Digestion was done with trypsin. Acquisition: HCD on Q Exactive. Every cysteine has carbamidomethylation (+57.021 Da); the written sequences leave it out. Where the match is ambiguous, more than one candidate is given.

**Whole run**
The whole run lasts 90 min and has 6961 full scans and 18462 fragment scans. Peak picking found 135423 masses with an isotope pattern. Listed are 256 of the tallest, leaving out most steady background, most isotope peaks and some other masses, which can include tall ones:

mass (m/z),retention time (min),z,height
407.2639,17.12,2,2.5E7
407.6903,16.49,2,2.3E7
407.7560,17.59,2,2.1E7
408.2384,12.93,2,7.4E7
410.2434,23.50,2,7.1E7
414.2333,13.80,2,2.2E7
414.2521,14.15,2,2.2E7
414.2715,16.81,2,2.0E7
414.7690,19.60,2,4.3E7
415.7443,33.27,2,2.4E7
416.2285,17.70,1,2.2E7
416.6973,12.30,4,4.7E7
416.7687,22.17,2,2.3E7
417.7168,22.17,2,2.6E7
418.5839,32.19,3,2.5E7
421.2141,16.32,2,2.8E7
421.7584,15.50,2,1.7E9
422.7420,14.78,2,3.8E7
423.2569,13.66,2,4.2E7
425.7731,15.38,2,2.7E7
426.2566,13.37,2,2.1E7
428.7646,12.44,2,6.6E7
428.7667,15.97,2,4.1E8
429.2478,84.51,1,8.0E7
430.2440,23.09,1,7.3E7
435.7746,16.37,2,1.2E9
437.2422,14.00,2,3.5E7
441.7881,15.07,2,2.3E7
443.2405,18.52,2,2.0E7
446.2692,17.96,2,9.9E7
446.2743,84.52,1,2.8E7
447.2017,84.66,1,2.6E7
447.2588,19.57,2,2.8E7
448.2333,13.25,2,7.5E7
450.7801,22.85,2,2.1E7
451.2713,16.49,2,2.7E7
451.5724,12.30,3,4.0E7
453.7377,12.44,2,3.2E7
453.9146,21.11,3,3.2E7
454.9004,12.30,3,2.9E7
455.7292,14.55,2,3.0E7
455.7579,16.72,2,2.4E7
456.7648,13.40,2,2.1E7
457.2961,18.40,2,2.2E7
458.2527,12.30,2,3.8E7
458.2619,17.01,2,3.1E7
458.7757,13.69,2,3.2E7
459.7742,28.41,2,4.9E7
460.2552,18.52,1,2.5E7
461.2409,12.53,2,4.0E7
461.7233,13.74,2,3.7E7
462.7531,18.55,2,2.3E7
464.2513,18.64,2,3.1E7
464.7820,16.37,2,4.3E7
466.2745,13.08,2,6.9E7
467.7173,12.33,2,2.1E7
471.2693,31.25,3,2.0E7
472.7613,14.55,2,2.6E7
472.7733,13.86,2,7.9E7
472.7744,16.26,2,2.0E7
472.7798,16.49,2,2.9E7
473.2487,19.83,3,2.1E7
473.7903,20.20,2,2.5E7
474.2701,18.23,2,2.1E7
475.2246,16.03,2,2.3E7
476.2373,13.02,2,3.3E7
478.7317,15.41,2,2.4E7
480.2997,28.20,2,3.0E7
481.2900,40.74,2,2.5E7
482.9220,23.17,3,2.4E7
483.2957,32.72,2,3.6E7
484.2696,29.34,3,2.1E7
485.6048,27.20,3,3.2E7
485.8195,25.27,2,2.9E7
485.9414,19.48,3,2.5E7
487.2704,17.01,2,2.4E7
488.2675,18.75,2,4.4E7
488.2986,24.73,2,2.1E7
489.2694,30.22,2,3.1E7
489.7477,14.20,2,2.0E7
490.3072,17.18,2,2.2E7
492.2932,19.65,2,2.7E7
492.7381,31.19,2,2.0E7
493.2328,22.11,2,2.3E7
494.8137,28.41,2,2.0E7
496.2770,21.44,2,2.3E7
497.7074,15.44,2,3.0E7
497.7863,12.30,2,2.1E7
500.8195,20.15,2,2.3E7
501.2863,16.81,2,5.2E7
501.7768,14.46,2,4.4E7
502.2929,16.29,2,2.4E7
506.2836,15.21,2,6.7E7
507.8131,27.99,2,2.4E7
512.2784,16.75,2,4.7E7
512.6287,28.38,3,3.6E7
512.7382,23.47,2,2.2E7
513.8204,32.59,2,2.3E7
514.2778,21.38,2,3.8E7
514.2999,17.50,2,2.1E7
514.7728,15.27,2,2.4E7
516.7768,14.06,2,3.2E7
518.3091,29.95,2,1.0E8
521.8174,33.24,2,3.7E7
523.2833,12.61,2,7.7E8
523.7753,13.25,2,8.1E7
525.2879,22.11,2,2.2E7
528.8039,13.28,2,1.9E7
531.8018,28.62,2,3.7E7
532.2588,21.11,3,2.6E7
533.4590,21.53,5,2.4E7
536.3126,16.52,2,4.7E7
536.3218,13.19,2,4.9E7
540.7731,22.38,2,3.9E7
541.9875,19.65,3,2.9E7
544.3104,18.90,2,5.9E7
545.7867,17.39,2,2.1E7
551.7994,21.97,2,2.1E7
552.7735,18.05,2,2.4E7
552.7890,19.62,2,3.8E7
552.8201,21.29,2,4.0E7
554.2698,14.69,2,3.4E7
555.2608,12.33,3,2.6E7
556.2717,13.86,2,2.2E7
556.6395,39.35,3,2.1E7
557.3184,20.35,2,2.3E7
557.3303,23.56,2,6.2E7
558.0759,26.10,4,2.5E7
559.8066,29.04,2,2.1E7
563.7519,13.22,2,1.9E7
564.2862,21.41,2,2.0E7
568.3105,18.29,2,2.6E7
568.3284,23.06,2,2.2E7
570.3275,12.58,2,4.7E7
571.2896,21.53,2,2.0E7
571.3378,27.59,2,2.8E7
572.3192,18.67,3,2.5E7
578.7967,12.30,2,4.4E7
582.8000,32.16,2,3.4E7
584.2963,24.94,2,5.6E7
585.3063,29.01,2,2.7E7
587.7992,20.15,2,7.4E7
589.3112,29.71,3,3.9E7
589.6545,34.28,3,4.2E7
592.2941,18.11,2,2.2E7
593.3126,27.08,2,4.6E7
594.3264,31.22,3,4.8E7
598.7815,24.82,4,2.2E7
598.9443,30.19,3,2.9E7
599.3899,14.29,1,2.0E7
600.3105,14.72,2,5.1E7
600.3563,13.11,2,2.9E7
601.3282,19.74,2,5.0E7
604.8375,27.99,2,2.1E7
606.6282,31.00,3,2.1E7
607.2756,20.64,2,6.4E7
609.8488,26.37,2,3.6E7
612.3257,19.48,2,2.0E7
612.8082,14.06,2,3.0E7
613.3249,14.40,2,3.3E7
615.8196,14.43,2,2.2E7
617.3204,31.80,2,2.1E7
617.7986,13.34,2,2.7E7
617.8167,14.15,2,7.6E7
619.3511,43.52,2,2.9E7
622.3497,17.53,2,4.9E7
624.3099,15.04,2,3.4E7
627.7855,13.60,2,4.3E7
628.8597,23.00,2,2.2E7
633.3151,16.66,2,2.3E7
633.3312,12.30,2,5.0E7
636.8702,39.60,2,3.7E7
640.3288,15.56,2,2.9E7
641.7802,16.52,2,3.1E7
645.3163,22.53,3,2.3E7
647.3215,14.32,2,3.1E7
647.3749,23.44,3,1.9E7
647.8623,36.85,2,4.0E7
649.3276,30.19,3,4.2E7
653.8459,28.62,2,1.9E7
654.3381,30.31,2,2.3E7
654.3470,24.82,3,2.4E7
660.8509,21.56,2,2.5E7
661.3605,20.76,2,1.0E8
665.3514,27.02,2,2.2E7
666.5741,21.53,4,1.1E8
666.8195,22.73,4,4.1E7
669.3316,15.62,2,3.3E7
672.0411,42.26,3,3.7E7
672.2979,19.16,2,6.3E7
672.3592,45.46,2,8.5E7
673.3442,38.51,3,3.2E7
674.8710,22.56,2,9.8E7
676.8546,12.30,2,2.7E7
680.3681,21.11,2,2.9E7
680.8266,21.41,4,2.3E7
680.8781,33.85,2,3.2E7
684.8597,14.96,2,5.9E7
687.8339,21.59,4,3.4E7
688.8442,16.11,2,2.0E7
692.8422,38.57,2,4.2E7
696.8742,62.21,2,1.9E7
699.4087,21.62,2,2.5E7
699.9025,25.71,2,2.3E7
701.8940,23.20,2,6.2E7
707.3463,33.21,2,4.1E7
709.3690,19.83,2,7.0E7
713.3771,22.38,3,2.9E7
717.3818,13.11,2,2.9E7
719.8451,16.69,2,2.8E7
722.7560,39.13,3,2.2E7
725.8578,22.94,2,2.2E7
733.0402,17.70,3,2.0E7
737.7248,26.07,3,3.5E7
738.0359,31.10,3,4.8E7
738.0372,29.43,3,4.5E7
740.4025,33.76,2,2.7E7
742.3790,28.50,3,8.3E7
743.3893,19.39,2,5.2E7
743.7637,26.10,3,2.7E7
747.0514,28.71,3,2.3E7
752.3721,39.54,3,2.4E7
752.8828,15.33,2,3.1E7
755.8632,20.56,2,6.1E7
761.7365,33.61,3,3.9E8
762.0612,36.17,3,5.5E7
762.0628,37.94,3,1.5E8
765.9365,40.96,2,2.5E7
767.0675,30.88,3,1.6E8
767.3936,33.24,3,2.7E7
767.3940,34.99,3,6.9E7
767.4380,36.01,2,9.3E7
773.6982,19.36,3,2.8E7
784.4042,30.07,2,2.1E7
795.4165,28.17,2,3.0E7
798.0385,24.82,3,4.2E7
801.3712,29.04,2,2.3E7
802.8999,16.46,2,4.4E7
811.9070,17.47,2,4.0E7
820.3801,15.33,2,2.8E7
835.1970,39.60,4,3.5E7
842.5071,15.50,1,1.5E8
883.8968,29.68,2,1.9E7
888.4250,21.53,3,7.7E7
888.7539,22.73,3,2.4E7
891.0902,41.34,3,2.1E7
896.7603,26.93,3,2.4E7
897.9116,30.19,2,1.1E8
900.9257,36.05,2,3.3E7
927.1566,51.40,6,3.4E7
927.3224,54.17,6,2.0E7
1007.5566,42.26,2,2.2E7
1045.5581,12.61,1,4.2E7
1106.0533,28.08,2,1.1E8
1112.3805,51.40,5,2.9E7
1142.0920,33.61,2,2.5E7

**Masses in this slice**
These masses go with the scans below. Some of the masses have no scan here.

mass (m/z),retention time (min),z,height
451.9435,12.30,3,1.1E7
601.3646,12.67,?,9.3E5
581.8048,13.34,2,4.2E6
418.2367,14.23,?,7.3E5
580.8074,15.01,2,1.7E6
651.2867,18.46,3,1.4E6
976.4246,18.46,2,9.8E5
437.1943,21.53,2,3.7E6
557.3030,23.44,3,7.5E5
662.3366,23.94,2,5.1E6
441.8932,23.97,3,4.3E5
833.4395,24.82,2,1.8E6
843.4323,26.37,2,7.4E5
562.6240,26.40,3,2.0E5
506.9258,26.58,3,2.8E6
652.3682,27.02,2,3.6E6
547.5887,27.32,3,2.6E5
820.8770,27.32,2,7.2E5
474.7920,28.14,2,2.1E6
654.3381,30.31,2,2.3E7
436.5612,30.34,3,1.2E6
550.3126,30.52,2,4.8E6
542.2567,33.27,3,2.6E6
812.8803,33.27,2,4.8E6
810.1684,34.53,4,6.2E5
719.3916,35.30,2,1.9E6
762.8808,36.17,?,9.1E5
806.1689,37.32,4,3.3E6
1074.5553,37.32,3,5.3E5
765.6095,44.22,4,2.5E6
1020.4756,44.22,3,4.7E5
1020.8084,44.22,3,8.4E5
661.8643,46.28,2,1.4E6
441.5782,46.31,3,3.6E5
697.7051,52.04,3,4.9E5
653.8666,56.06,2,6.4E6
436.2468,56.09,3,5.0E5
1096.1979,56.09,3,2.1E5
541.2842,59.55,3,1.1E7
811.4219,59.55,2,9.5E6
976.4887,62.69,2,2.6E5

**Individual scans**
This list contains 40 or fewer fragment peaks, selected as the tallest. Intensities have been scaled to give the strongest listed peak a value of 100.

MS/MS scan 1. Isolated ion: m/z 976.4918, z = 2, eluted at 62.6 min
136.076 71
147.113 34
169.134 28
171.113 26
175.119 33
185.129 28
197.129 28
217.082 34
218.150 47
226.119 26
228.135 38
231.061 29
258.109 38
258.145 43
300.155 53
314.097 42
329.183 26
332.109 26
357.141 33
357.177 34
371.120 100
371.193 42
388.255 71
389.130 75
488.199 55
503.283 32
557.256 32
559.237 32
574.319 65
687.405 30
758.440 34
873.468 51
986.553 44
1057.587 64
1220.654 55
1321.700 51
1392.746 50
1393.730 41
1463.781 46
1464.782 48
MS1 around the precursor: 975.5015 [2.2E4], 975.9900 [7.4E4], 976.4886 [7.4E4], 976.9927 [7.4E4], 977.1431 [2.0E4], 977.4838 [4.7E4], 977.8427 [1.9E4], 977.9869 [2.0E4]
Identified fragments: 136.076: immonium Y | 147.113: y1 | 218.150: y2 | 231.061: b2 | 258.109: ADA internal | 300.155: DAI internal | 357.177: AVDA internal | 371.193: DAIA internal | 388.255: y4 | 503.283: y5 | 574.319: y6 | 687.405: y7 | 758.440: y8 | 873.468: y9
Best hit: DDSGKAATYAVDAIADAVAK (0.90)

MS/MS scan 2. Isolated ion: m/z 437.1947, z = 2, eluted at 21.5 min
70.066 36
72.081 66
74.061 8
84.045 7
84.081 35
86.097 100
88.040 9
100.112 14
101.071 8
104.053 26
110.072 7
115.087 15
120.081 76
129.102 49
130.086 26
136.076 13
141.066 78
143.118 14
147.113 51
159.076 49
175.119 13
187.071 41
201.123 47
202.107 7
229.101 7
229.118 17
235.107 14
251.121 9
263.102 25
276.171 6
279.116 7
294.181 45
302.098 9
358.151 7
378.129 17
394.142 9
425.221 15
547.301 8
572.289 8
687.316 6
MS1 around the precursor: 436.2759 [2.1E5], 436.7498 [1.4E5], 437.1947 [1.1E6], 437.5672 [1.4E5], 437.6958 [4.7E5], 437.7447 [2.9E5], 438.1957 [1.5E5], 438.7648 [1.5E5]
Identified fragments: 84.081: immonium K-NH3 | 88.040: immonium D | 104.053: immonium M | 120.081: immonium F | 129.102: y1-H2O | 130.086: y1-NH3 | 147.113: y1 | 159.076: a2 | 187.071: b2 | 276.171: y2-H2O | 294.181: y2 | 302.098: b3 | 378.129: DDF internal | 394.142: DFM internal | 425.221: y3 | 572.289: y4 | 687.316: y5
Best hit: ADDFMFK (0.99)

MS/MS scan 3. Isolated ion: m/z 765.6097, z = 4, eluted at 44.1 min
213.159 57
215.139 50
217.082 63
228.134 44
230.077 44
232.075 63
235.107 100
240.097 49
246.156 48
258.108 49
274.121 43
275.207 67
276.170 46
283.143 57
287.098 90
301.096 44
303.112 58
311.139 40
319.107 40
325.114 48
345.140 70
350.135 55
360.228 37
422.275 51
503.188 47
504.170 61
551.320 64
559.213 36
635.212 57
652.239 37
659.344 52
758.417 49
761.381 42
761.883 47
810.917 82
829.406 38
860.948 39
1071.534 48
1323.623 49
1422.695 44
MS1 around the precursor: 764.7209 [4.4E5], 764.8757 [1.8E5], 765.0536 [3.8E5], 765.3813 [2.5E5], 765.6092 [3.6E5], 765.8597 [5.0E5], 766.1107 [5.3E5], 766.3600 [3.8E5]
Identified fragments: 217.082: SE internal | 228.134: QV internal | 230.077: DN internal | 232.075: CA internal | 235.107: b2 | 240.097: EQ-H2O internal | 258.108: EQ internal | 274.121: IC internal | 275.207: y2 | 276.170: FK internal | 287.098: DNG internal | 301.096: CAS-H2O internal | 303.112: NGM internal | 319.107: CAS internal | 345.140: SEQ internal | 350.135: b3 | 422.275: y3 | 503.188: b5-H2O | 504.170: b5-NH3 | 551.320: y4 | 635.212: b6-NH3 | 652.239: b6 | 761.381: y12++ | 761.883: y12++ isotope | 810.917: y13++ | 829.406: y6 | 1071.534: y8 | 1323.623: y10 | 1422.695: y11
Best hit: SFDNGMICASEQVVVVDHEIYDEFKK (0.90)

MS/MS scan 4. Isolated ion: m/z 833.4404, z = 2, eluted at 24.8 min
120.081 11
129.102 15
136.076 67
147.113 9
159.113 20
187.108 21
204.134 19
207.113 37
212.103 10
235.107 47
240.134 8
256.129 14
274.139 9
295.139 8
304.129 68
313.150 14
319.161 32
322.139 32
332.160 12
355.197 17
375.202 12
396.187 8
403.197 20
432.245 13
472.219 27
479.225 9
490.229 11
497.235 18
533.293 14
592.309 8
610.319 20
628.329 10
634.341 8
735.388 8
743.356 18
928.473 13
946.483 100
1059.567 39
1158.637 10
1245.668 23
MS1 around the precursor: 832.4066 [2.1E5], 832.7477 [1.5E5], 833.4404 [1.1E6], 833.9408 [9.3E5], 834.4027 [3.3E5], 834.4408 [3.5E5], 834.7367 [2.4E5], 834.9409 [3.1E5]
Identified fragments: 120.081: immonium F | 207.113: a2 | 235.107: b2 | 256.129: SSV-H2O internal | 274.139: SSV internal | 304.129: b3-H2O | 322.139: b3 | 403.197: b4-H2O | 490.229: b5-H2O | 1059.567: y12 | 1158.637: y13 | 1245.668: y14
Best hit: FSSVSVARSAAGSGGLGR (0.90)

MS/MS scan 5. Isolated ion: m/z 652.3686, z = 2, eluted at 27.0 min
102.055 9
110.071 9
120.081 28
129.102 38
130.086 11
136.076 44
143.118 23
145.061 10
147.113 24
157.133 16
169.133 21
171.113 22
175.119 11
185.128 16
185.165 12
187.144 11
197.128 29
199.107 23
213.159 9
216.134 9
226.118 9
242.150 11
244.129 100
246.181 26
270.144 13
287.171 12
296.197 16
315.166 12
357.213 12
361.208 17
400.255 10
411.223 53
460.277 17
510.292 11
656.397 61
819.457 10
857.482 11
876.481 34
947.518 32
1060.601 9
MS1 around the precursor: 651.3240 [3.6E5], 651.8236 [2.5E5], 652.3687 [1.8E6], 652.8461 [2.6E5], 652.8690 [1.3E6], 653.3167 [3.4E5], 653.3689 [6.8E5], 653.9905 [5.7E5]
Identified fragments: 129.102: y1-H2O | 130.086: y1-NH3 | 136.076: immonium Y | 145.061: b2 | 147.113: y1 | 157.133: LA-CO internal | 169.133: PV-CO internal | 185.128: LA internal | 185.165: VL-CO internal | 197.128: PV internal | 213.159: VL internal | 216.134: a3 | 226.118: b3-H2O | 242.150: LAG internal | 244.129: b3 | 246.181: y2 | 296.197: PVV internal | 357.213: b4 | 361.208: y3 | 411.223: PVVD internal | 460.277: y4 | 510.292: PVVDV internal | 656.397: y6 | 819.457: y7 | 876.481: y8 | 947.518: y9 | 1060.601: y10
Best hit: SGVLAGYPVVDVK (0.99)

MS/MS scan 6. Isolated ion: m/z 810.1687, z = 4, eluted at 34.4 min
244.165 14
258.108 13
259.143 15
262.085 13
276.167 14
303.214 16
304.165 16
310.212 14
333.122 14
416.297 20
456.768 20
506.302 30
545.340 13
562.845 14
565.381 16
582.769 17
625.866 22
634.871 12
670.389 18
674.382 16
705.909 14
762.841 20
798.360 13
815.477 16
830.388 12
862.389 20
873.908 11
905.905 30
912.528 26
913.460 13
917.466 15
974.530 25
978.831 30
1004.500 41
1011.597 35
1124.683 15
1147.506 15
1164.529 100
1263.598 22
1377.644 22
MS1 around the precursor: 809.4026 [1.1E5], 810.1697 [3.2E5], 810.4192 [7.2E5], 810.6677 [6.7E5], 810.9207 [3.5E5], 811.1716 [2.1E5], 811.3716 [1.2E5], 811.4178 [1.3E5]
Identified fragments: 262.085: M[+15.9949]N internal | 276.167: a3 | 303.214: y2 | 304.165: b3 | 310.212: PVL internal | 333.122: AM[+15.9949]N internal | 416.297: y3 | 545.340: y4 | 565.381: PVLVR internal | 582.769: y9++ | 674.382: y5 | 705.909: b13-NH3++ | 762.841: y12++ | 798.360: y13++ | 830.388: y15-CH4SO++ | 862.389: y15++ | 873.908: y16-CH4SO++ | 905.905: y16++ | 913.460: y24+++ | 917.466: y7 | 978.831: y26+++ | 1004.500: y8 | 1147.506: y9-NH3 | 1164.529: y9 | 1263.598: y10 | 1377.644: y11
Best hit: VGFPVLVRPSYVLSGAAM[+15.9949]NVCSNEEELKR (0.99)

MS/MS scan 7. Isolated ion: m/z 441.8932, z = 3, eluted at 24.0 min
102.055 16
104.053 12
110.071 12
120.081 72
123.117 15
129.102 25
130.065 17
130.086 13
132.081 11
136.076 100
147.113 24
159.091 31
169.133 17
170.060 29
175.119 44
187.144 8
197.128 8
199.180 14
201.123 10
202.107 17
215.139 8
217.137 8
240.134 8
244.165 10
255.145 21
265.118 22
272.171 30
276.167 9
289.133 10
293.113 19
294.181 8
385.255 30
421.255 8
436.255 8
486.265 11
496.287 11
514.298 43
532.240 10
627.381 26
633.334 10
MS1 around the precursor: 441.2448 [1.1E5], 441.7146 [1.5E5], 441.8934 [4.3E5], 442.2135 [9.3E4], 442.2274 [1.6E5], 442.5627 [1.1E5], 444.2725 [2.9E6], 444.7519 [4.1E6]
Identified fragments: 102.055: immonium E | 104.053: immonium M | 136.076: immonium Y | 175.119: y1 | 255.145: y2-NH3 | 265.118: a2 | 272.171: y2 | 293.113: b2 | 385.255: y3 | 496.287: y4-H2O | 514.298: y4 | 532.240: b5-H2O | 627.381: y5
Best hit: YEVGTM[+15.9949]IEIPR (0.99)

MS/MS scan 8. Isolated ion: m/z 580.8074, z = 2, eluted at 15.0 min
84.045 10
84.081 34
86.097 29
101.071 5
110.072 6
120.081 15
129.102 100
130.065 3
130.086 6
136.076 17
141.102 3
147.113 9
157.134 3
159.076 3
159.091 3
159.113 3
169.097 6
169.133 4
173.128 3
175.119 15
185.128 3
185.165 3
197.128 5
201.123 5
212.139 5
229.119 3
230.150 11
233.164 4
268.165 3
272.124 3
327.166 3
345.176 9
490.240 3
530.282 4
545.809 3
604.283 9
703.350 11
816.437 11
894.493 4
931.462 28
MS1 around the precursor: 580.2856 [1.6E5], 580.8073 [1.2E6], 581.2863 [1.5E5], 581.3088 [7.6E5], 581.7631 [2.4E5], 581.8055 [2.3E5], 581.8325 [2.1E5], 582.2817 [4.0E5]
Identified fragments: 84.045: immonium E-H2O | 84.081: immonium K-NH3 | 86.097: immonium L/I | 159.091: immonium W | 175.119: y1 | 212.139: b2-H2O | 230.150: b2 | 327.166: b3-H2O | 345.176: b3 | 490.240: y3 | 530.282: y8++ | 604.283: y4 | 703.350: y5 | 816.437: y6 | 931.462: y7
Best hit: TKDLVNWER (0.99)

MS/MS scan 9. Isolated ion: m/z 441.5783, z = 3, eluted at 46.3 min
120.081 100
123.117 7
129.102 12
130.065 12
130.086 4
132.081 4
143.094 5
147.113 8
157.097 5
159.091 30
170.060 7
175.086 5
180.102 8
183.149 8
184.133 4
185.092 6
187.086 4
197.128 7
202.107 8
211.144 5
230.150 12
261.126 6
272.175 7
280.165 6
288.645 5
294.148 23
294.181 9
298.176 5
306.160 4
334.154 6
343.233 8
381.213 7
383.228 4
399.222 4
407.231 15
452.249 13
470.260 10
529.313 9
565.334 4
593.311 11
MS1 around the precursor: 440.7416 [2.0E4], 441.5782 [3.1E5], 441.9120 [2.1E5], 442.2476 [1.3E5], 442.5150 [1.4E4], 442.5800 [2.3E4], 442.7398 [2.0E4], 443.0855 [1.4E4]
Identified fragments: 120.081: immonium F | 129.102: y1-H2O | 130.086: y1-NH3 | 147.113: y1 | 157.097: a2 | 159.091: immonium W | 183.149: PI-CO internal | 185.092: b2 | 211.144: PI internal | 230.150: y2-CH4SO | 261.126: IM[+15.9949] internal | 280.165: b3-H2O | 288.645: y4-NH3++ | 294.148: y2 | 298.176: b3 | 306.160: FW-CO internal | 334.154: FW internal | 343.233: y3-CH4SO | 381.213: b4-H2O | 383.228: PITA internal | 399.222: b4 | 407.231: y3 | 452.249: b5-H2O | 470.260: b5 | 529.313: y4-CH4SO | 565.334: b6-H2O | 593.311: y4
Best hit: SPITALFWIM[+15.9949]K (0.99)

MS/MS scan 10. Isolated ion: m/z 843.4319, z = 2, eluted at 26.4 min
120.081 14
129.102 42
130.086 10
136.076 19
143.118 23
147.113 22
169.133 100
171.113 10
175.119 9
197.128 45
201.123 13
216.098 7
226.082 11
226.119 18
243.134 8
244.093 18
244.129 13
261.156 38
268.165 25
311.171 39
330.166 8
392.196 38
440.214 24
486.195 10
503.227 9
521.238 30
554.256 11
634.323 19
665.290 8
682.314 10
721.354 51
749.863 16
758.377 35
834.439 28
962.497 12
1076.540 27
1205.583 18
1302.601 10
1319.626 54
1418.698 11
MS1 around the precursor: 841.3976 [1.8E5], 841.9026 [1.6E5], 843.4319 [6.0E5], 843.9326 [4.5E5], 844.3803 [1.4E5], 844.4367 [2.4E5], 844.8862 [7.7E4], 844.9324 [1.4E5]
Identified fragments: 129.102: y1-H2O | 130.086: y1-NH3 | 143.118: a2 | 147.113: y1 | 169.133: PV-CO internal | 171.113: b2 | 197.128: PV internal | 201.123: LS internal | 216.098: NE-CO internal | 226.082: NE-H2O internal | 243.134: LE internal | 244.093: NE internal | 244.129: y2-NH3 | 261.156: y2 | 268.165: b3 | 311.171: PVN internal | 330.166: SLE internal | 392.196: y3 | 440.214: PVNE internal | 486.195: NENQ internal | 503.227: y4-H2O | 521.238: y4 | 554.256: PVNEN internal | 634.323: y5 | 682.314: PVNENQ internal | 721.354: y6 | 749.863: y13-NH3++ | 758.377: y13++ | 834.439: y7 | 962.497: y8 | 1076.540: y9 | 1205.583: y10 | 1302.601: y11-NH3 | 1319.626: y11 | 1418.698: y12
Best hit: GLPVNENQLSLEMNK (0.99)

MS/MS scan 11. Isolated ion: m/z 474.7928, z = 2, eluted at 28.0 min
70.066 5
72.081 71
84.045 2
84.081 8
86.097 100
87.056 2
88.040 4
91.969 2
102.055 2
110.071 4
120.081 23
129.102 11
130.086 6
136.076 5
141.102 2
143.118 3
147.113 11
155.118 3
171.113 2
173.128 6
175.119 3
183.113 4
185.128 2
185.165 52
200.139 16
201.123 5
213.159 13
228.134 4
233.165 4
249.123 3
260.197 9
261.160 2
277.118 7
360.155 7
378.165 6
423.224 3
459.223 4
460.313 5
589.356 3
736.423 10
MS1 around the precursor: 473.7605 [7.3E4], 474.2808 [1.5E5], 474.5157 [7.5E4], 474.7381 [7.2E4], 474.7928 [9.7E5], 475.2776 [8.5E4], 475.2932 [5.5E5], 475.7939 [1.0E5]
Identified fragments: 72.081: immonium V | 84.045: immonium E-H2O | 84.081: immonium K-NH3 | 86.097: immonium L/I | 102.055: immonium E | 120.081: immonium F | 129.102: y1-H2O | 130.086: y1-NH3 | 147.113: y1 | 173.128: TV-CO internal | 183.113: TV-H2O internal | 185.165: a2 | 201.123: TV internal | 213.159: b2 | 233.165: LF-CO internal | 249.123: FE-CO internal | 260.197: y2 | 261.160: LF internal | 277.118: FE internal | 360.155: FET-H2O internal | 378.165: FET internal | 460.313: y4 | 589.356: y5 | 736.423: y6
Best hit: VLFETVLK (0.80)

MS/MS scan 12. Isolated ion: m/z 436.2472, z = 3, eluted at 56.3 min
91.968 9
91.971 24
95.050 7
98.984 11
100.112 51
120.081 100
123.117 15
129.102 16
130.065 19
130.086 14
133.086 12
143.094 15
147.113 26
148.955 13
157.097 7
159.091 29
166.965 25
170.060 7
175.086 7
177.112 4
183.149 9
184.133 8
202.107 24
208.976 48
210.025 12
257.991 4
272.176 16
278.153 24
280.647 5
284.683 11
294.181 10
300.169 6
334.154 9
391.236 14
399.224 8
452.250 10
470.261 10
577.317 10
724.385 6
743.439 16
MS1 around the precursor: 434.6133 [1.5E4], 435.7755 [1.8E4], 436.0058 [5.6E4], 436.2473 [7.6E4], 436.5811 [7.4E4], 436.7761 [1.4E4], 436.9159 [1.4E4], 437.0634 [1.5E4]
Compared with scan 9, the neutral mass is about 15.99 Da lighter. Shared peaks include that scan's b4, b5 and y1. Moved by the same mass: scan 9's y2 to 278.153, y3 to 391.236, y4 to 577.317.
Identified fragments: 120.081: immonium F | 129.102: y1-H2O | 130.086: y1-NH3 | 147.113: y1 | 157.097: a2 | 159.091: immonium W | 278.153: y2 | 280.647: y4-NH3++ | 391.236: y3 | 399.224: b4 | 452.250: b5-H2O | 470.261: b5 | 577.317: y4 | 724.385: y5
Best hit: SPITALFWIMK (0.99)

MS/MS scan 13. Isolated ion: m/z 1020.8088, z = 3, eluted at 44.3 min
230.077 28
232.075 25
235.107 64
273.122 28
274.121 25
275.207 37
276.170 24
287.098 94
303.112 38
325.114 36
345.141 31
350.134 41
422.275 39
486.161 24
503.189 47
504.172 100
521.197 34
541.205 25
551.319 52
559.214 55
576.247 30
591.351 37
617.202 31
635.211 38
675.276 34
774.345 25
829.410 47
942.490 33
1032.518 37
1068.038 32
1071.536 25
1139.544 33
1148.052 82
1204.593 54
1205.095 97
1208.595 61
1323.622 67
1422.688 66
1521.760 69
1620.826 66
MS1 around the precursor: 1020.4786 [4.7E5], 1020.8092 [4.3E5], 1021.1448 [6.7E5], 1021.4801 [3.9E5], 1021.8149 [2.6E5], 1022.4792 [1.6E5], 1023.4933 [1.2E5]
Identified fragments: 230.077: DN internal | 232.075: CA internal | 235.107: b2 | 274.121: IC internal | 275.207: y2 | 276.170: FK internal | 287.098: DNG internal | 303.112: NGM internal | 345.141: SEQ internal | 350.134: b3 | 422.275: y3 | 503.189: b5-H2O | 504.172: b5-NH3 | 521.197: b5 | 551.319: y4 | 635.211: b6-NH3 | 829.410: y6 | 942.490: y7 | 1032.518: y17++ | 1068.038: y18++ | 1071.536: y8 | 1139.544: y19-NH3++ | 1148.052: y19++ | 1204.593: y20++ | 1205.095: y20++ isotope | 1208.595: y9 | 1323.622: y10 | 1422.688: y11 | 1521.760: y12 | 1620.826: y13
Best hit: SFDNGMICASEQVVVVDHEIYDEFKK via the M+1 peak (0.95)

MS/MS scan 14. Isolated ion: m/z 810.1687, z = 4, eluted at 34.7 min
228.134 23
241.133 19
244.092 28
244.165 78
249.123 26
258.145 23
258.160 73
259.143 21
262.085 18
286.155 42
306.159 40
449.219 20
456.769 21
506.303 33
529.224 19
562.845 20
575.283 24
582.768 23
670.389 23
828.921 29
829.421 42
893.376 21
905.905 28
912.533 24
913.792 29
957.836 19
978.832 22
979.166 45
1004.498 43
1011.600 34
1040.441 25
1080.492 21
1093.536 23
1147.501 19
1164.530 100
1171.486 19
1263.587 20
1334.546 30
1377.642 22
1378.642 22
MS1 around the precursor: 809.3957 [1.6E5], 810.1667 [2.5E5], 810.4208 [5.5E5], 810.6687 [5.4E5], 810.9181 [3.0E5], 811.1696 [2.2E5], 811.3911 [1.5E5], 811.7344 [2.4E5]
Same precursor as scan 6 and at about the same time. Recurring here: scan 6's y8, y9, y9++, y10, y11, y16++ and y26+++.
Identified fragments: 258.145: LSG internal | 286.155: b3-H2O | 582.768: y9++ | 905.905: y16++ | 978.832: y26+++ | 979.166: y26+++ isotope | 1004.498: y8 | 1147.501: y9-NH3 | 1164.530: y9 | 1263.587: y10 | 1377.642: y11 | 1378.642: y11 isotope
Best hit: VGFPVLVRPSYVLSGAAM[+15.9949]NVCSNEEELKR (0.90)

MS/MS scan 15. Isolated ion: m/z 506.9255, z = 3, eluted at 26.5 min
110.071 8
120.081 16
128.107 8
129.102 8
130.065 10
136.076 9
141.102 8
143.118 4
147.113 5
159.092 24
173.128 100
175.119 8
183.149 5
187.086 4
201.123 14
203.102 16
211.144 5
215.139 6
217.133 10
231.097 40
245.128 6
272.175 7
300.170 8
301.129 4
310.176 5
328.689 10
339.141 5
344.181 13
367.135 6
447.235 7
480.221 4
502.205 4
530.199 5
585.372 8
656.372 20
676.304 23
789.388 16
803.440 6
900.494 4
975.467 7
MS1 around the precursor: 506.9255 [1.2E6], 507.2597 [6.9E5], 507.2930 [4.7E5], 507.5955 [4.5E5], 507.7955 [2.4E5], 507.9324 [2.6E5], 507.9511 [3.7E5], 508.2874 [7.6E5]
Identified fragments: 110.071: immonium H | 129.102: y1-H2O | 136.076: immonium Y | 147.113: y1 | 159.092: immonium W | 173.128: a2 | 201.123: b2 | 203.102: TE-CO internal | 215.139: IT internal | 231.097: TE internal | 272.175: LW-CO internal | 300.170: LW internal | 301.129: HY internal | 310.176: y2 | 344.181: ITE internal | 367.135: GGDH internal | 447.235: y3 | 676.304: y6 | 789.388: y7 | 975.467: y8
Best hit: SITELWLGGDHYK (0.70); SLTEIWLGGDHYK (0.30)

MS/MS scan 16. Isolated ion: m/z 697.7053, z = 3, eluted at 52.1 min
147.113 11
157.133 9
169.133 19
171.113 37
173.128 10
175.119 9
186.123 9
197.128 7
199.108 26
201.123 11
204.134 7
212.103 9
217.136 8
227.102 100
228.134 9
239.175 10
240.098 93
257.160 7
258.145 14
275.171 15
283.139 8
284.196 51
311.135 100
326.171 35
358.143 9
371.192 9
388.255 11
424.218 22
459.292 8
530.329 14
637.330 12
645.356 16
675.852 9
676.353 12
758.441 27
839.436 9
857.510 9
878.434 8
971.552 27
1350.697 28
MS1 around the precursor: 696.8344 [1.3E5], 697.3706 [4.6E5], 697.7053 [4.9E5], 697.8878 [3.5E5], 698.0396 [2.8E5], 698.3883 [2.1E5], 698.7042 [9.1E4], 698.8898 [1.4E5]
Identified fragments: 147.113: y1 | 171.113: b2 | 284.196: b3 | 675.852: y11++ | 676.353: y11++ isotope | 1350.697: y11
Best hit: GILMPEVPTELFEEMVKK via the M+1 peak (0.60)

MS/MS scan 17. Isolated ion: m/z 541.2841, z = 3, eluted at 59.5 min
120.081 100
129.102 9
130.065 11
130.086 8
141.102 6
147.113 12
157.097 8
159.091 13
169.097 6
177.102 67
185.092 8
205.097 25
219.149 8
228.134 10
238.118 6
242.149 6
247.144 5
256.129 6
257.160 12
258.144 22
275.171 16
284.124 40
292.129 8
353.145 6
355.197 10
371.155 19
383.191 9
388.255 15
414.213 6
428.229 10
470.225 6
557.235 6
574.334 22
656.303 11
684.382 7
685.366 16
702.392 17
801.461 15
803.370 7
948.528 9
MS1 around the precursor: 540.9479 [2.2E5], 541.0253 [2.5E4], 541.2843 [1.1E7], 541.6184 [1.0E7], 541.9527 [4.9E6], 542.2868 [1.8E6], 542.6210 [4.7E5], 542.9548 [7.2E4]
Identified fragments: 120.081: immonium F | 129.102: y1-H2O | 130.086: y1-NH3 | 141.102: PA-CO internal | 147.113: y1 | 157.097: SP-CO internal | 159.091: immonium W | 169.097: PA internal | 177.102: a2 | 185.092: SP internal | 205.097: b2 | 219.149: VF-CO internal | 228.134: VQ internal | 238.118: SPA-H2O internal | 242.149: LQ internal | 247.144: VF internal | 256.129: SPA internal | 257.160: y2-H2O | 258.144: y2-NH3 | 275.171: y2 | 284.124: PAD internal | 292.129: b3 | 371.155: SPAD internal | 383.191: PADV internal | 388.255: y3 | 414.213: VQW internal | 428.229: QWL internal | 557.235: b6-H2O | 574.334: y4 | 656.303: b7-H2O | 685.366: y5-NH3 | 702.392: y5 | 801.461: y6 | 803.370: b8-H2O | 948.528: y7
Best hit: GFSPADVFVQWLQK (0.99)

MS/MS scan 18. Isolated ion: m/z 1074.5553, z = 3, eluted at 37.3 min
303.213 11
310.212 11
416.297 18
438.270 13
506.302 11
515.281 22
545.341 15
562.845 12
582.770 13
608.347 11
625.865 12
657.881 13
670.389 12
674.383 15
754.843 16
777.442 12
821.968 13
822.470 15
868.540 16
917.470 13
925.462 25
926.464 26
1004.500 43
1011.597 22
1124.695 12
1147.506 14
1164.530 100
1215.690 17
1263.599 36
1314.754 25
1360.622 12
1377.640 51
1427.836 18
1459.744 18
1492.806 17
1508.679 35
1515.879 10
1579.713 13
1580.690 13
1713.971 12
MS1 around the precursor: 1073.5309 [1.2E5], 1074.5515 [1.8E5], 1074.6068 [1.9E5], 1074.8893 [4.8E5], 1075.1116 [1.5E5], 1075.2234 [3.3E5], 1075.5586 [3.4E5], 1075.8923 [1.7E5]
Compared with scan 6, the neutral mass is about 16.00 Da lighter. Shared peaks include that scan's y4, y5, y7, y8, y9, y9++, y10 and y11. Shifted by that mass, divided by the ion's charge: that scan's y12++ to 754.843.
Identified fragments: 303.213: y2 | 310.212: PVL internal | 416.297: y3 | 545.341: y4 | 582.770: y9++ | 608.347: b11++ | 657.881: b12++ | 674.383: y5 | 754.843: y12++ | 777.442: b15-H2O++ | 821.968: b16++ | 822.470: b16++ isotope | 868.540: b8 | 917.470: y7 | 1004.500: y8 | 1147.506: y9-NH3 | 1164.530: y9 | 1215.690: b11 | 1263.599: y10 | 1314.754: b12 | 1360.622: y11-NH3 | 1377.640: y11 | 1427.836: b13 | 1459.744: y26++ | 1508.679: y12 | 1579.713: y13 | 1713.971: b17
Best hit: VGFPVLVRPSYVLSGAAMNVCSNEEELKR (0.99)

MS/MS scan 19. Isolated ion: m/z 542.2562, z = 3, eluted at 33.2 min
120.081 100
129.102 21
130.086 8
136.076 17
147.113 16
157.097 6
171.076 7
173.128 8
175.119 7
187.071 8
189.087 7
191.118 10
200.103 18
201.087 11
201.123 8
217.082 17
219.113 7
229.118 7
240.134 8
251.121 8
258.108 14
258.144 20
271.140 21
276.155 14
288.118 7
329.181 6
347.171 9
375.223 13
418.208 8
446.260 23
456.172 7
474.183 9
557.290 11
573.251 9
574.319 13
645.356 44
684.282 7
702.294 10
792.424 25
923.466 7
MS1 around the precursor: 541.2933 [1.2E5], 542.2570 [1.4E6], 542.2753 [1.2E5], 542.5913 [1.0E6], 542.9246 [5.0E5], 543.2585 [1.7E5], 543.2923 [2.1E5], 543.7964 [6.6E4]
Identified fragments: 120.081: immonium F | 129.102: y1-H2O | 130.086: y1-NH3 | 147.113: y1 | 157.097: GV internal | 187.071: DA internal | 189.087: a2 | 191.118: FA-CO internal | 200.103: AQ internal | 201.087: AE internal | 201.123: VE-CO internal | 217.082: b2 | 219.113: FA internal | 229.118: VE internal | 258.108: AEG internal | 258.144: y2-H2O | 271.140: AQA internal | 276.155: y2 | 288.118: b3 | 347.171: FAQ internal | 375.223: y3 | 418.208: FAQA internal | 446.260: y4 | 456.172: b5-H2O | 474.183: b5 | 557.290: y5-NH3 | 573.251: b6 | 574.319: y5 | 645.356: y6 | 684.282: b7-H2O | 702.294: b7 | 792.424: y7 | 923.466: y8
Best hit: TDAEGVEMFAQAVEK (0.99)

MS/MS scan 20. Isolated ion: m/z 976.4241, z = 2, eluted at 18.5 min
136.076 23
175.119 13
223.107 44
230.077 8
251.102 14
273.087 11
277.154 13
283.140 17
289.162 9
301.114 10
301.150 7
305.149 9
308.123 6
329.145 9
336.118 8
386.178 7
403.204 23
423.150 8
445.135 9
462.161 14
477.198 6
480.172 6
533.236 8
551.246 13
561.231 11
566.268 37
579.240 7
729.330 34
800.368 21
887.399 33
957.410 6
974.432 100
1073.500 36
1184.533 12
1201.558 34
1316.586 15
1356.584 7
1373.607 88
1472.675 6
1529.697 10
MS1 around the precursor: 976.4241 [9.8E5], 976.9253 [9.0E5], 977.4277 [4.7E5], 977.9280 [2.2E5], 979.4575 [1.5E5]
Identified fragments: 136.076: immonium Y | 175.119: y1 | 223.107: a2 | 230.077: GDG internal | 251.102: b2 | 289.162: y2 | 301.114: GDQ internal | 308.123: b3 | 329.145: GDGV internal | 336.118: YGD internal | 386.178: y3-NH3 | 403.204: y3 | 423.150: b4 | 462.161: b5-H2O | 480.172: b5 | 551.246: a6 | 561.231: b6-H2O | 566.268: y4 | 579.240: b6 | 729.330: y5 | 800.368: y6 | 887.399: y7 | 957.410: y8-NH3 | 974.432: y8 | 1073.500: y9 | 1184.533: y10-NH3 | 1201.558: y10 | 1316.586: y11 | 1356.584: y12-NH3 | 1373.607: y12 | 1472.675: y13 | 1529.697: y14
Best hit: SYGDGVGDQVSSAYYNNR (0.99)

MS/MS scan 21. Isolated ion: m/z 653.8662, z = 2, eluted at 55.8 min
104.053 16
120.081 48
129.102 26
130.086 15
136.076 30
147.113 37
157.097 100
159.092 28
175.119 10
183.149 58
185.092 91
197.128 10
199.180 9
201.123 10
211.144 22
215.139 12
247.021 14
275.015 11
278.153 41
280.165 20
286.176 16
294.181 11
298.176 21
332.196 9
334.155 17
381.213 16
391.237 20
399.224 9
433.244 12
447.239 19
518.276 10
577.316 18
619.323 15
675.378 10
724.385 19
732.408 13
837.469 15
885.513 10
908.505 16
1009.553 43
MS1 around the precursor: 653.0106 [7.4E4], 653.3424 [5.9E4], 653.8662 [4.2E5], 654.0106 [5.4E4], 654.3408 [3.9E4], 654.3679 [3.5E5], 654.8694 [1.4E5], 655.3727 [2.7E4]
Same neutral mass as scan 12, in a different charge state and at about the same time. Recurring here: that scan's b4, y1, y2, y3, y4 and y5.
Identified fragments: 104.053: immonium M | 120.081: immonium F | 129.102: y1-H2O | 130.086: y1-NH3 | 147.113: y1 | 157.097: a2 | 159.092: immonium W | 183.149: PI-CO internal | 185.092: b2 | 197.128: IT-H2O internal | 211.144: PI internal | 215.139: IT internal | 278.153: y2 | 280.165: b3-H2O | 286.176: ITA internal | 298.176: b3 | 332.196: ALF internal | 334.155: FW internal | 381.213: b4-H2O | 391.237: y3 | 399.224: b4 | 433.244: TALF internal | 447.239: LFW internal | 518.276: ALFW internal | 577.316: y4 | 724.385: y5 | 837.469: y6 | 908.505: y7 | 1009.553: y8
Best hit: SPITALFWIMK (0.99)

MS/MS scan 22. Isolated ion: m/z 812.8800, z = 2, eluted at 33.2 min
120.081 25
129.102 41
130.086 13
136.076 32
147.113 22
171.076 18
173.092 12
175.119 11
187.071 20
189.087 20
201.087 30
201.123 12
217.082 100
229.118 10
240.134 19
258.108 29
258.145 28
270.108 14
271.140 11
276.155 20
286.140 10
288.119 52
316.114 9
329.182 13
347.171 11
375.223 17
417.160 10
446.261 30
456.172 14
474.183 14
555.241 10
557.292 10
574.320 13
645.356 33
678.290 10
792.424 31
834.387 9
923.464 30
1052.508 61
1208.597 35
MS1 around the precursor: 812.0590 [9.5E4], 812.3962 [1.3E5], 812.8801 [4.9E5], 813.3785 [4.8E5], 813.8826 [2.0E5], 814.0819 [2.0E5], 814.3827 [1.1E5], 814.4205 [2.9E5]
Same neutral mass as scan 19, at another charge and at about the same time. Recurring here: scan 19's y1, y2, y3, y4, y5, y6, y7 and y8.
Identified fragments: 120.081: immonium F | 129.102: y1-H2O | 130.086: y1-NH3 | 147.113: y1 | 173.092: AE-CO internal | 187.071: DA internal | 189.087: a2 | 201.087: AE internal | 201.123: VE-CO internal | 217.082: b2 | 229.118: VE internal | 258.108: AEG internal | 258.145: y2-H2O | 270.108: b3-H2O | 271.140: AQA internal | 276.155: y2 | 286.140: EGV internal | 288.119: b3 | 316.114: DAE internal | 347.171: FAQ internal | 375.223: y3 | 417.160: b4 | 446.261: y4 | 456.172: b5-H2O | 474.183: b5 | 555.241: b6-H2O | 557.292: y5-NH3 | 574.320: y5 | 645.356: y6 | 792.424: y7 | 923.464: y8 | 1052.508: y9 | 1208.597: y11
Best hit: TDAEGVEMFAQAVEK (0.99)

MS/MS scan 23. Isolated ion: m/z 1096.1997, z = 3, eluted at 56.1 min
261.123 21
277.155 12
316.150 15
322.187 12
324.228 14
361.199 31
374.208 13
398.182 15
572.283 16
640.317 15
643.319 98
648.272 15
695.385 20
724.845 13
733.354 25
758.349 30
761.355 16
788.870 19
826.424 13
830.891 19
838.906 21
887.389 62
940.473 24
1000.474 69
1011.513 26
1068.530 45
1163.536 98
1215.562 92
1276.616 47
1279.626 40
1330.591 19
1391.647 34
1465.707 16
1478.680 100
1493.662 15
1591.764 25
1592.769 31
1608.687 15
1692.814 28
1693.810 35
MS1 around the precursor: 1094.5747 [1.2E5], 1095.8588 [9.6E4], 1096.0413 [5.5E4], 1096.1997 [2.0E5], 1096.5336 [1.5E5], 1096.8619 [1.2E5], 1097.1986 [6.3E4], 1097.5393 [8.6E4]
Identified fragments: 261.123: b2 | 277.155: IY internal | 316.150: ISD internal | 322.187: y2 | 324.228: PLL internal | 374.208: b3 | 398.182: PNW internal | 572.283: y4 | 640.317: b12++ | 643.319: y5 | 695.385: b6 | 724.845: b13-NH3++ | 733.354: b13++ | 758.349: y6 | 788.870: b14-NH3++ | 826.424: b7 | 838.906: b15-H2O++ | 887.389: y7 | 940.473: b8 | 1000.474: y8 | 1011.513: b9 | 1068.530: b10 | 1163.536: y9 | 1276.616: y10 | 1279.626: b12 | 1391.647: y11 | 1465.707: b13 | 1478.680: y12 | 1591.764: y13 | 1592.769: y13 isotope | 1692.814: y14 | 1693.810: y14 isotope
Best hit: YPLLAHMNAGPNWQTISDIYIEDASYFR via the M+1 peak (0.99)

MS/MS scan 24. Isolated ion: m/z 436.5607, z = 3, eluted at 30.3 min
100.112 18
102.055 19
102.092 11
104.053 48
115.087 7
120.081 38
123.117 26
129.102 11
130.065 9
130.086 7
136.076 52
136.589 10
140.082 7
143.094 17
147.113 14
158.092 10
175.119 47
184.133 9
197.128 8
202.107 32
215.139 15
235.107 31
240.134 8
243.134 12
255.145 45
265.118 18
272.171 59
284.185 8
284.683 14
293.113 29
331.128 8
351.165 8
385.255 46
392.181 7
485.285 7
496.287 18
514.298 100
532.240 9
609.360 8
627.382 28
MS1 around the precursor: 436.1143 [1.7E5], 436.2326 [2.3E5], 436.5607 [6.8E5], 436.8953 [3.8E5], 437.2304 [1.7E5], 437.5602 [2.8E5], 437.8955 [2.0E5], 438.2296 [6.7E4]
Compared with scan 7, this peptide measures about 16.00 Da lighter. The peaks in common include that scan's b2, y1, y2, y3, y4 and y5.
Identified fragments: 102.055: immonium E | 104.053: immonium M | 136.076: immonium Y | 136.589: y2++ | 158.092: y1-NH3 | 175.119: y1 | 215.139: IE-CO internal | 243.134: IE internal | 255.145: y2-NH3 | 265.118: a2 | 272.171: y2 | 293.113: b2 | 385.255: y3 | 392.181: b3 | 496.287: y4-H2O | 514.298: y4 | 532.240: b5-H2O | 627.382: y5
Best hit: YEVGTMIEIPR (0.99)

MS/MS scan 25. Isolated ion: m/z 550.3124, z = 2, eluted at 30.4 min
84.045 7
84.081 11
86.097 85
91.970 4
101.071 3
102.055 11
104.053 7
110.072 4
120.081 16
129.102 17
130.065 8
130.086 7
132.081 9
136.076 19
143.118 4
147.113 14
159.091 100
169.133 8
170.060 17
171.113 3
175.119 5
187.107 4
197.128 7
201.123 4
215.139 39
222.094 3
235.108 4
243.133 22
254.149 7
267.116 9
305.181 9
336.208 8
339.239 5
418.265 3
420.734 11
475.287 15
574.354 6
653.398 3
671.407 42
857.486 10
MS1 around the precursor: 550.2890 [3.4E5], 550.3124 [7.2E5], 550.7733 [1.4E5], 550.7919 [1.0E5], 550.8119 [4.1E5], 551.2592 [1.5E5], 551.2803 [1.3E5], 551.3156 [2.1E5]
Identified fragments: 84.045: immonium E-H2O | 84.081: immonium K-NH3 | 86.097: immonium L/I | 102.055: immonium E | 129.102: y1-H2O | 130.086: y1-NH3 | 143.118: GI-CO internal | 147.113: y1 | 159.091: immonium W | 169.133: PV-CO internal | 171.113: GI internal | 197.128: PV internal | 215.139: a2 | 243.133: b2 | 254.149: PVG internal | 305.181: y3 | 336.208: y7++ | 418.265: y4 | 420.734: y8-NH3++ | 475.287: y5 | 574.354: y6 | 653.398: y7-H2O | 671.407: y7 | 857.486: y8
Best hit: LEWPVGIGTK (0.99)

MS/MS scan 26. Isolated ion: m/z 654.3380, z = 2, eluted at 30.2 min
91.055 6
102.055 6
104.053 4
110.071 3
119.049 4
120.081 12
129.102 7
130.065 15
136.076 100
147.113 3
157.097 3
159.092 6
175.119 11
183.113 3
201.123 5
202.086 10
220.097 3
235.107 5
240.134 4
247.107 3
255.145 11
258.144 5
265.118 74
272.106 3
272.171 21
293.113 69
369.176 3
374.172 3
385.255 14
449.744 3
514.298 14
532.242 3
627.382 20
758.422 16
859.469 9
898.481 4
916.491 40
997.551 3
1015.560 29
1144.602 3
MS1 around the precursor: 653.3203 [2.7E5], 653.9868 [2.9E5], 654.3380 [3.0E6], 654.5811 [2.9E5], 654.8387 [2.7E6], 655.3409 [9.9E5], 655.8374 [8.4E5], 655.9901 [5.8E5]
The same neutral mass as scan 24, at another charge and at about the same time. Recurring here: scan 24's b2, y1, y2, y3, y4 and y5.
Identified fragments: 102.055: immonium E | 104.053: immonium M | 129.102: VG-CO internal | 136.076: immonium Y | 157.097: VG internal | 175.119: y1 | 240.134: VGT-H2O internal | 255.145: y2-NH3 | 258.144: VGT internal | 265.118: a2 | 272.171: y2 | 293.113: b2 | 374.172: b3-H2O | 385.255: y3 | 449.744: y8-H2O++ | 514.298: y4 | 532.242: b5-H2O | 627.382: y5 | 758.422: y6 | 859.469: y7 | 898.481: y8-H2O | 916.491: y8 | 997.551: y9-H2O | 1015.560: y9 | 1144.602: y10
Best hit: YEVGTMIEIPR (0.99)

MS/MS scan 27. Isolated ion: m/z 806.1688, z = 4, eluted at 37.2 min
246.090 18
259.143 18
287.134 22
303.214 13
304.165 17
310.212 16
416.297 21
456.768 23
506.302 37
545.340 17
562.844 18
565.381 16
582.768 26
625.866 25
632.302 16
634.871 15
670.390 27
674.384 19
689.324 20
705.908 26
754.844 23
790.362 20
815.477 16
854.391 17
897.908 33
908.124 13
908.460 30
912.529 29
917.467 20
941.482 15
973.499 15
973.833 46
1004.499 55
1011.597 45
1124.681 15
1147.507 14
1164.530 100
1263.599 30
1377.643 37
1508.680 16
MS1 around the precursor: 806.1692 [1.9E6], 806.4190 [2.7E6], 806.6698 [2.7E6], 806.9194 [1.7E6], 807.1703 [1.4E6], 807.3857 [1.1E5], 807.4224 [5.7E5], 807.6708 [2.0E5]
The same neutral mass as scan 18, in a different charge state and at about the same time. Recurring here: scan 18's y7, y8, y9, y9++, y10, y11, y12 and y12++.
Identified fragments: 246.090: MN internal | 287.134: SGAA internal | 303.214: y2 | 304.165: b3 | 310.212: PVL internal | 416.297: y3 | 545.340: y4 | 565.381: PVLVR internal | 582.768: y9++ | 632.302: y10++ | 674.384: y5 | 689.324: y11++ | 705.908: b13-NH3++ | 754.844: y12++ | 790.362: y13++ | 854.391: y15++ | 897.908: y16++ | 908.124: y24+++ | 908.460: y24+++ isotope | 917.467: y7 | 973.499: y26+++ | 973.833: y26+++ isotope | 1004.499: y8 | 1147.507: y9-NH3 | 1164.530: y9 | 1263.599: y10 | 1377.643: y11 | 1508.680: y12
Best hit: VGFPVLVRPSYVLSGAAMNVCSNEEELKR (0.99)

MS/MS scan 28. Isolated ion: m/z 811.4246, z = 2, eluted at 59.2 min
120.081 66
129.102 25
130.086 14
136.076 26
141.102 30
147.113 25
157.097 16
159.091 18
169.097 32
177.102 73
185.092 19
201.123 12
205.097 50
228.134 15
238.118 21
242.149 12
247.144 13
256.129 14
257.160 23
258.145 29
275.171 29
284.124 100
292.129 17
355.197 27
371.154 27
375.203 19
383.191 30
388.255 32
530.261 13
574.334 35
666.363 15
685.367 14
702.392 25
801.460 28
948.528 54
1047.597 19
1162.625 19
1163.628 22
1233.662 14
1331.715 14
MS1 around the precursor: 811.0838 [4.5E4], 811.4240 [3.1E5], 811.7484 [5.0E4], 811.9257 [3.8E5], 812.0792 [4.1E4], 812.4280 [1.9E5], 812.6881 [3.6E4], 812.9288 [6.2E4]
Same neutral mass as scan 17, in a different charge state and at about the same time. Shared peaks include scan 17's b3, y1, y2, y3, y4, y5, y6 and y7.
Identified fragments: 120.081: immonium F | 129.102: y1-H2O | 130.086: y1-NH3 | 141.102: PA-CO internal | 147.113: y1 | 157.097: SP-CO internal | 159.091: immonium W | 169.097: PA internal | 177.102: a2 | 185.092: SP internal | 205.097: b2 | 228.134: VQ internal | 238.118: SPA-H2O internal | 242.149: LQ internal | 247.144: VF internal | 256.129: SPA internal | 257.160: y2-H2O | 258.145: y2-NH3 | 275.171: y2 | 284.124: PAD internal | 292.129: b3 | 371.154: SPAD internal | 375.203: FVQ internal | 383.191: PADV internal | 388.255: y3 | 530.261: PADVF internal | 574.334: y4 | 685.367: y5-NH3 | 702.392: y5 | 801.460: y6 | 948.528: y7 | 1047.597: y8 | 1162.625: y9 | 1163.628: y9 isotope | 1233.662: y10
Best hit: GFSPADVFVQWLQK (0.99)

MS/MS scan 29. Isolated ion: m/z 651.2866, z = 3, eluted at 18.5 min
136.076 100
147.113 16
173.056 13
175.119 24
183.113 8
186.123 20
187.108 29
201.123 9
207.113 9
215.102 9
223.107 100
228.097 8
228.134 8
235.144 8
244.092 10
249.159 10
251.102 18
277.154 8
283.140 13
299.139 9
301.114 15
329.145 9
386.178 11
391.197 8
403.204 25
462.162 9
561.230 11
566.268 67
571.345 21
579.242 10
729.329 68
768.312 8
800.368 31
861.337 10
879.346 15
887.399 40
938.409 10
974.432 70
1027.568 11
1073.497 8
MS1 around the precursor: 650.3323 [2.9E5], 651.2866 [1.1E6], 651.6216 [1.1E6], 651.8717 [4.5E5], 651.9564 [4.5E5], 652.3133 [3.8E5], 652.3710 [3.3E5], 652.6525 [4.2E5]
The same neutral mass as scan 20, in a different charge state and at about the same time. Shared peaks include that scan's y1, y3, y4, y5, y6, y7, y8 and y9.
Identified fragments: 136.076: immonium Y | 173.056: GD internal | 175.119: y1 | 187.108: VS internal | 223.107: a2 | 228.134: QV internal | 244.092: DQ internal | 251.102: b2 | 301.114: GDQ internal | 329.145: GDGV internal | 386.178: y3-NH3 | 403.204: y3 | 462.162: b5-H2O | 561.230: b6-H2O | 566.268: y4 | 579.242: b6 | 729.329: y5 | 800.368: y6 | 861.337: b9-H2O | 879.346: b9 | 887.399: y7 | 974.432: y8 | 1073.497: y9
Best hit: SYGDGVGDQVSSAYYNNR (0.99)

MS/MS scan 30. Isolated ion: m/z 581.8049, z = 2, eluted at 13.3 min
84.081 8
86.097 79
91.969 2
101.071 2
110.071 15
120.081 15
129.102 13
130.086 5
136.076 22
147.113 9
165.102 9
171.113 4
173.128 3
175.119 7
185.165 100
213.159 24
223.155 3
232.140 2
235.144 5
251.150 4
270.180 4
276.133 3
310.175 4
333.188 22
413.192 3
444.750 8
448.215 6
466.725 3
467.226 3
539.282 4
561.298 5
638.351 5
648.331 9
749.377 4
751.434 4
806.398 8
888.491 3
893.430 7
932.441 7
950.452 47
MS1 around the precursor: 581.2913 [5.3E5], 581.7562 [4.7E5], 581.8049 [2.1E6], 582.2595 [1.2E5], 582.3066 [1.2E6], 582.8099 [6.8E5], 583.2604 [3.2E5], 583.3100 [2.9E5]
Identified fragments: 86.097: immonium L/I | 171.113: IG internal | 175.119: y1 | 185.165: a2 | 213.159: b2 | 232.140: y2 | 270.180: b3 | 333.188: y3 | 448.215: y4 | 466.725: y10-H2O++ | 467.226: y10-H2O++ isotope | 561.298: y5 | 648.331: y6 | 749.377: y7 | 806.398: y8 | 893.430: y9 | 932.441: y10-H2O | 950.452: y10
Best hit: VIGSGTSLDTGR (0.90)

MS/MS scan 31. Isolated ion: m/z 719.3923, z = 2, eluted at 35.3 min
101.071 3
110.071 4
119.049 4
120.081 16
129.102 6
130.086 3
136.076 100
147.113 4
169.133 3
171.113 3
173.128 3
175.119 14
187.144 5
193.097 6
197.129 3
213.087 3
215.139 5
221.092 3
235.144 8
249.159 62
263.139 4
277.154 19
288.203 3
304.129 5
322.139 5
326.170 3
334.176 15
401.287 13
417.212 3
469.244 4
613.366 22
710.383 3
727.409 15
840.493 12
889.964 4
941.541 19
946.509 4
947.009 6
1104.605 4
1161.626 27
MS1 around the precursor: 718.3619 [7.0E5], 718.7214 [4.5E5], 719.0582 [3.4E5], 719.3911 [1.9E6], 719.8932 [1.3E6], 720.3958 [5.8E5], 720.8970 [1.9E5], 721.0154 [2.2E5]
Identified fragments: 136.076: immonium Y | 171.113: LG internal | 175.119: y1 | 187.144: TL-CO internal | 193.097: GY-CO internal | 197.129: TL-H2O internal | 213.087: PD internal | 215.139: TL internal | 221.092: GY internal | 249.159: a2 | 277.154: b2 | 288.203: y2 | 304.129: GYT-H2O internal | 322.139: GYT internal | 326.170: PDL internal | 334.176: b3 | 401.287: y3 | 613.366: y5 | 710.383: prec-H2O++ | 727.409: y6 | 840.493: y7 | 941.541: y8 | 1104.605: y9 | 1161.626: y10
Best hit: YLGYTLNPDLIR (0.99)

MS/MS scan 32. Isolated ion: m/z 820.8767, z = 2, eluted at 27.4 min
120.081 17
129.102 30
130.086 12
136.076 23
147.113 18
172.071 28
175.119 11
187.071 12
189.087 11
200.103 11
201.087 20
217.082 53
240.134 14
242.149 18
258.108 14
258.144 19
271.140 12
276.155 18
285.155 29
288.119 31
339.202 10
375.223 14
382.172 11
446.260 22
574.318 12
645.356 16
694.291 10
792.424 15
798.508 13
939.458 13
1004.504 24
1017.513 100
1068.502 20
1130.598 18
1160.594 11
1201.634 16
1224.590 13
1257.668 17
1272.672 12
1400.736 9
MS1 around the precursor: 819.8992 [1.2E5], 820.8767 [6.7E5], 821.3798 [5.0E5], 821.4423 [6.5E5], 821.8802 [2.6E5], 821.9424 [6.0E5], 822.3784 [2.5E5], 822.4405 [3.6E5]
Relative to scan 19, this peptide measures about 15.99 Da heavier. Recurring here: that scan's b3, y1, y2, y3, y4, y5, y6 and y7. Shifted by that mass: scan 19's y8 to 939.458.
Identified fragments: 120.081: immonium F | 129.102: y1-H2O | 130.086: y1-NH3 | 147.113: y1 | 189.087: a2 | 217.082: b2 | 258.108: AEG internal | 258.144: y2-H2O | 271.140: AQA internal | 276.155: y2 | 288.119: b3 | 375.223: y3 | 446.260: y4 | 574.318: y5 | 645.356: y6 | 792.424: y7 | 939.458: y8 | 1004.504: y9-CH4SO | 1068.502: y9 | 1160.594: y11-CH4SO | 1224.590: y11
Best hit: TDAEGVEM[+15.9949]FAQAVEK (0.99)

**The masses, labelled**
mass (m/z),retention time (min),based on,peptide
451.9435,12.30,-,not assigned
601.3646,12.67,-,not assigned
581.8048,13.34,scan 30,VIGSGTSLDTGR
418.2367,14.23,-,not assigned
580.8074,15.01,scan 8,TKDLVNWER
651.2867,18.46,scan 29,SYGDGVGDQVSSAYYNNR
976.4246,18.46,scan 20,SYGDGVGDQVSSAYYNNR
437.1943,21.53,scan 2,ADDFMFK
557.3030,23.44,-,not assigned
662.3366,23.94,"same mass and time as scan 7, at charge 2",YEVGTM[+15.9949]IEIPR
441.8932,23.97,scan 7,YEVGTM[+15.9949]IEIPR
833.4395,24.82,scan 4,FSSVSVARSAAGSGGLGR
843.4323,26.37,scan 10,GLPVNENQLSLEMNK
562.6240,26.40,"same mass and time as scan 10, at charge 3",GLPVNENQLSLEMNK
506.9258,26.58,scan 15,SITELWLGGDHYK (I or L uncertain)
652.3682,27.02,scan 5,SGVLAGYPVVDVK
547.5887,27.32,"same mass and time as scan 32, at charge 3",TDAEGVEM[+15.9949]FAQAVEK
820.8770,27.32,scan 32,TDAEGVEM[+15.9949]FAQAVEK
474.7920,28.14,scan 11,VLFETVLK (uncertain)
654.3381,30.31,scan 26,YEVGTMIEIPR
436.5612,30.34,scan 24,YEVGTMIEIPR
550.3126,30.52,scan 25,LEWPVGIGTK
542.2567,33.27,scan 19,TDAEGVEMFAQAVEK
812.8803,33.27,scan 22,TDAEGVEMFAQAVEK
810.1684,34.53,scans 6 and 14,VGFPVLVRPSYVLSGAAM[+15.9949]NVCSNEEELKR
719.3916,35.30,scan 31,YLGYTLNPDLIR
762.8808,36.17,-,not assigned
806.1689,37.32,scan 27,VGFPVLVRPSYVLSGAAMNVCSNEEELKR
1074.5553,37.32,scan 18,VGFPVLVRPSYVLSGAAMNVCSNEEELKR
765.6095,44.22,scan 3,SFDNGMICASEQVVVVDHEIYDEFKK
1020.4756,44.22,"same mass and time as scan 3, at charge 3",SFDNGMICASEQVVVVDHEIYDEFKK
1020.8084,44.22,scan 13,SFDNGMICASEQVVVVDHEIYDEFKK via the M+1 peak
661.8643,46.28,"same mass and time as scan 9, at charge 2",SPITALFWIM[+15.9949]K
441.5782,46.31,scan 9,SPITALFWIM[+15.9949]K
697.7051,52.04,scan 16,GILMPEVPTELFEEMVKK via the M+1 peak (uncertain)
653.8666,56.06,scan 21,SPITALFWIMK
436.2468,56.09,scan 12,SPITALFWIMK
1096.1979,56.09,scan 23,YPLLAHMNAGPNWQTISDIYIEDASYFR via the M+1 peak
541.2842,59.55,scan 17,GFSPADVFVQWLQK
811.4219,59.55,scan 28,GFSPADVFVQWLQK
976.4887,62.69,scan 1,DDSGKAATYAVDAIADAVAK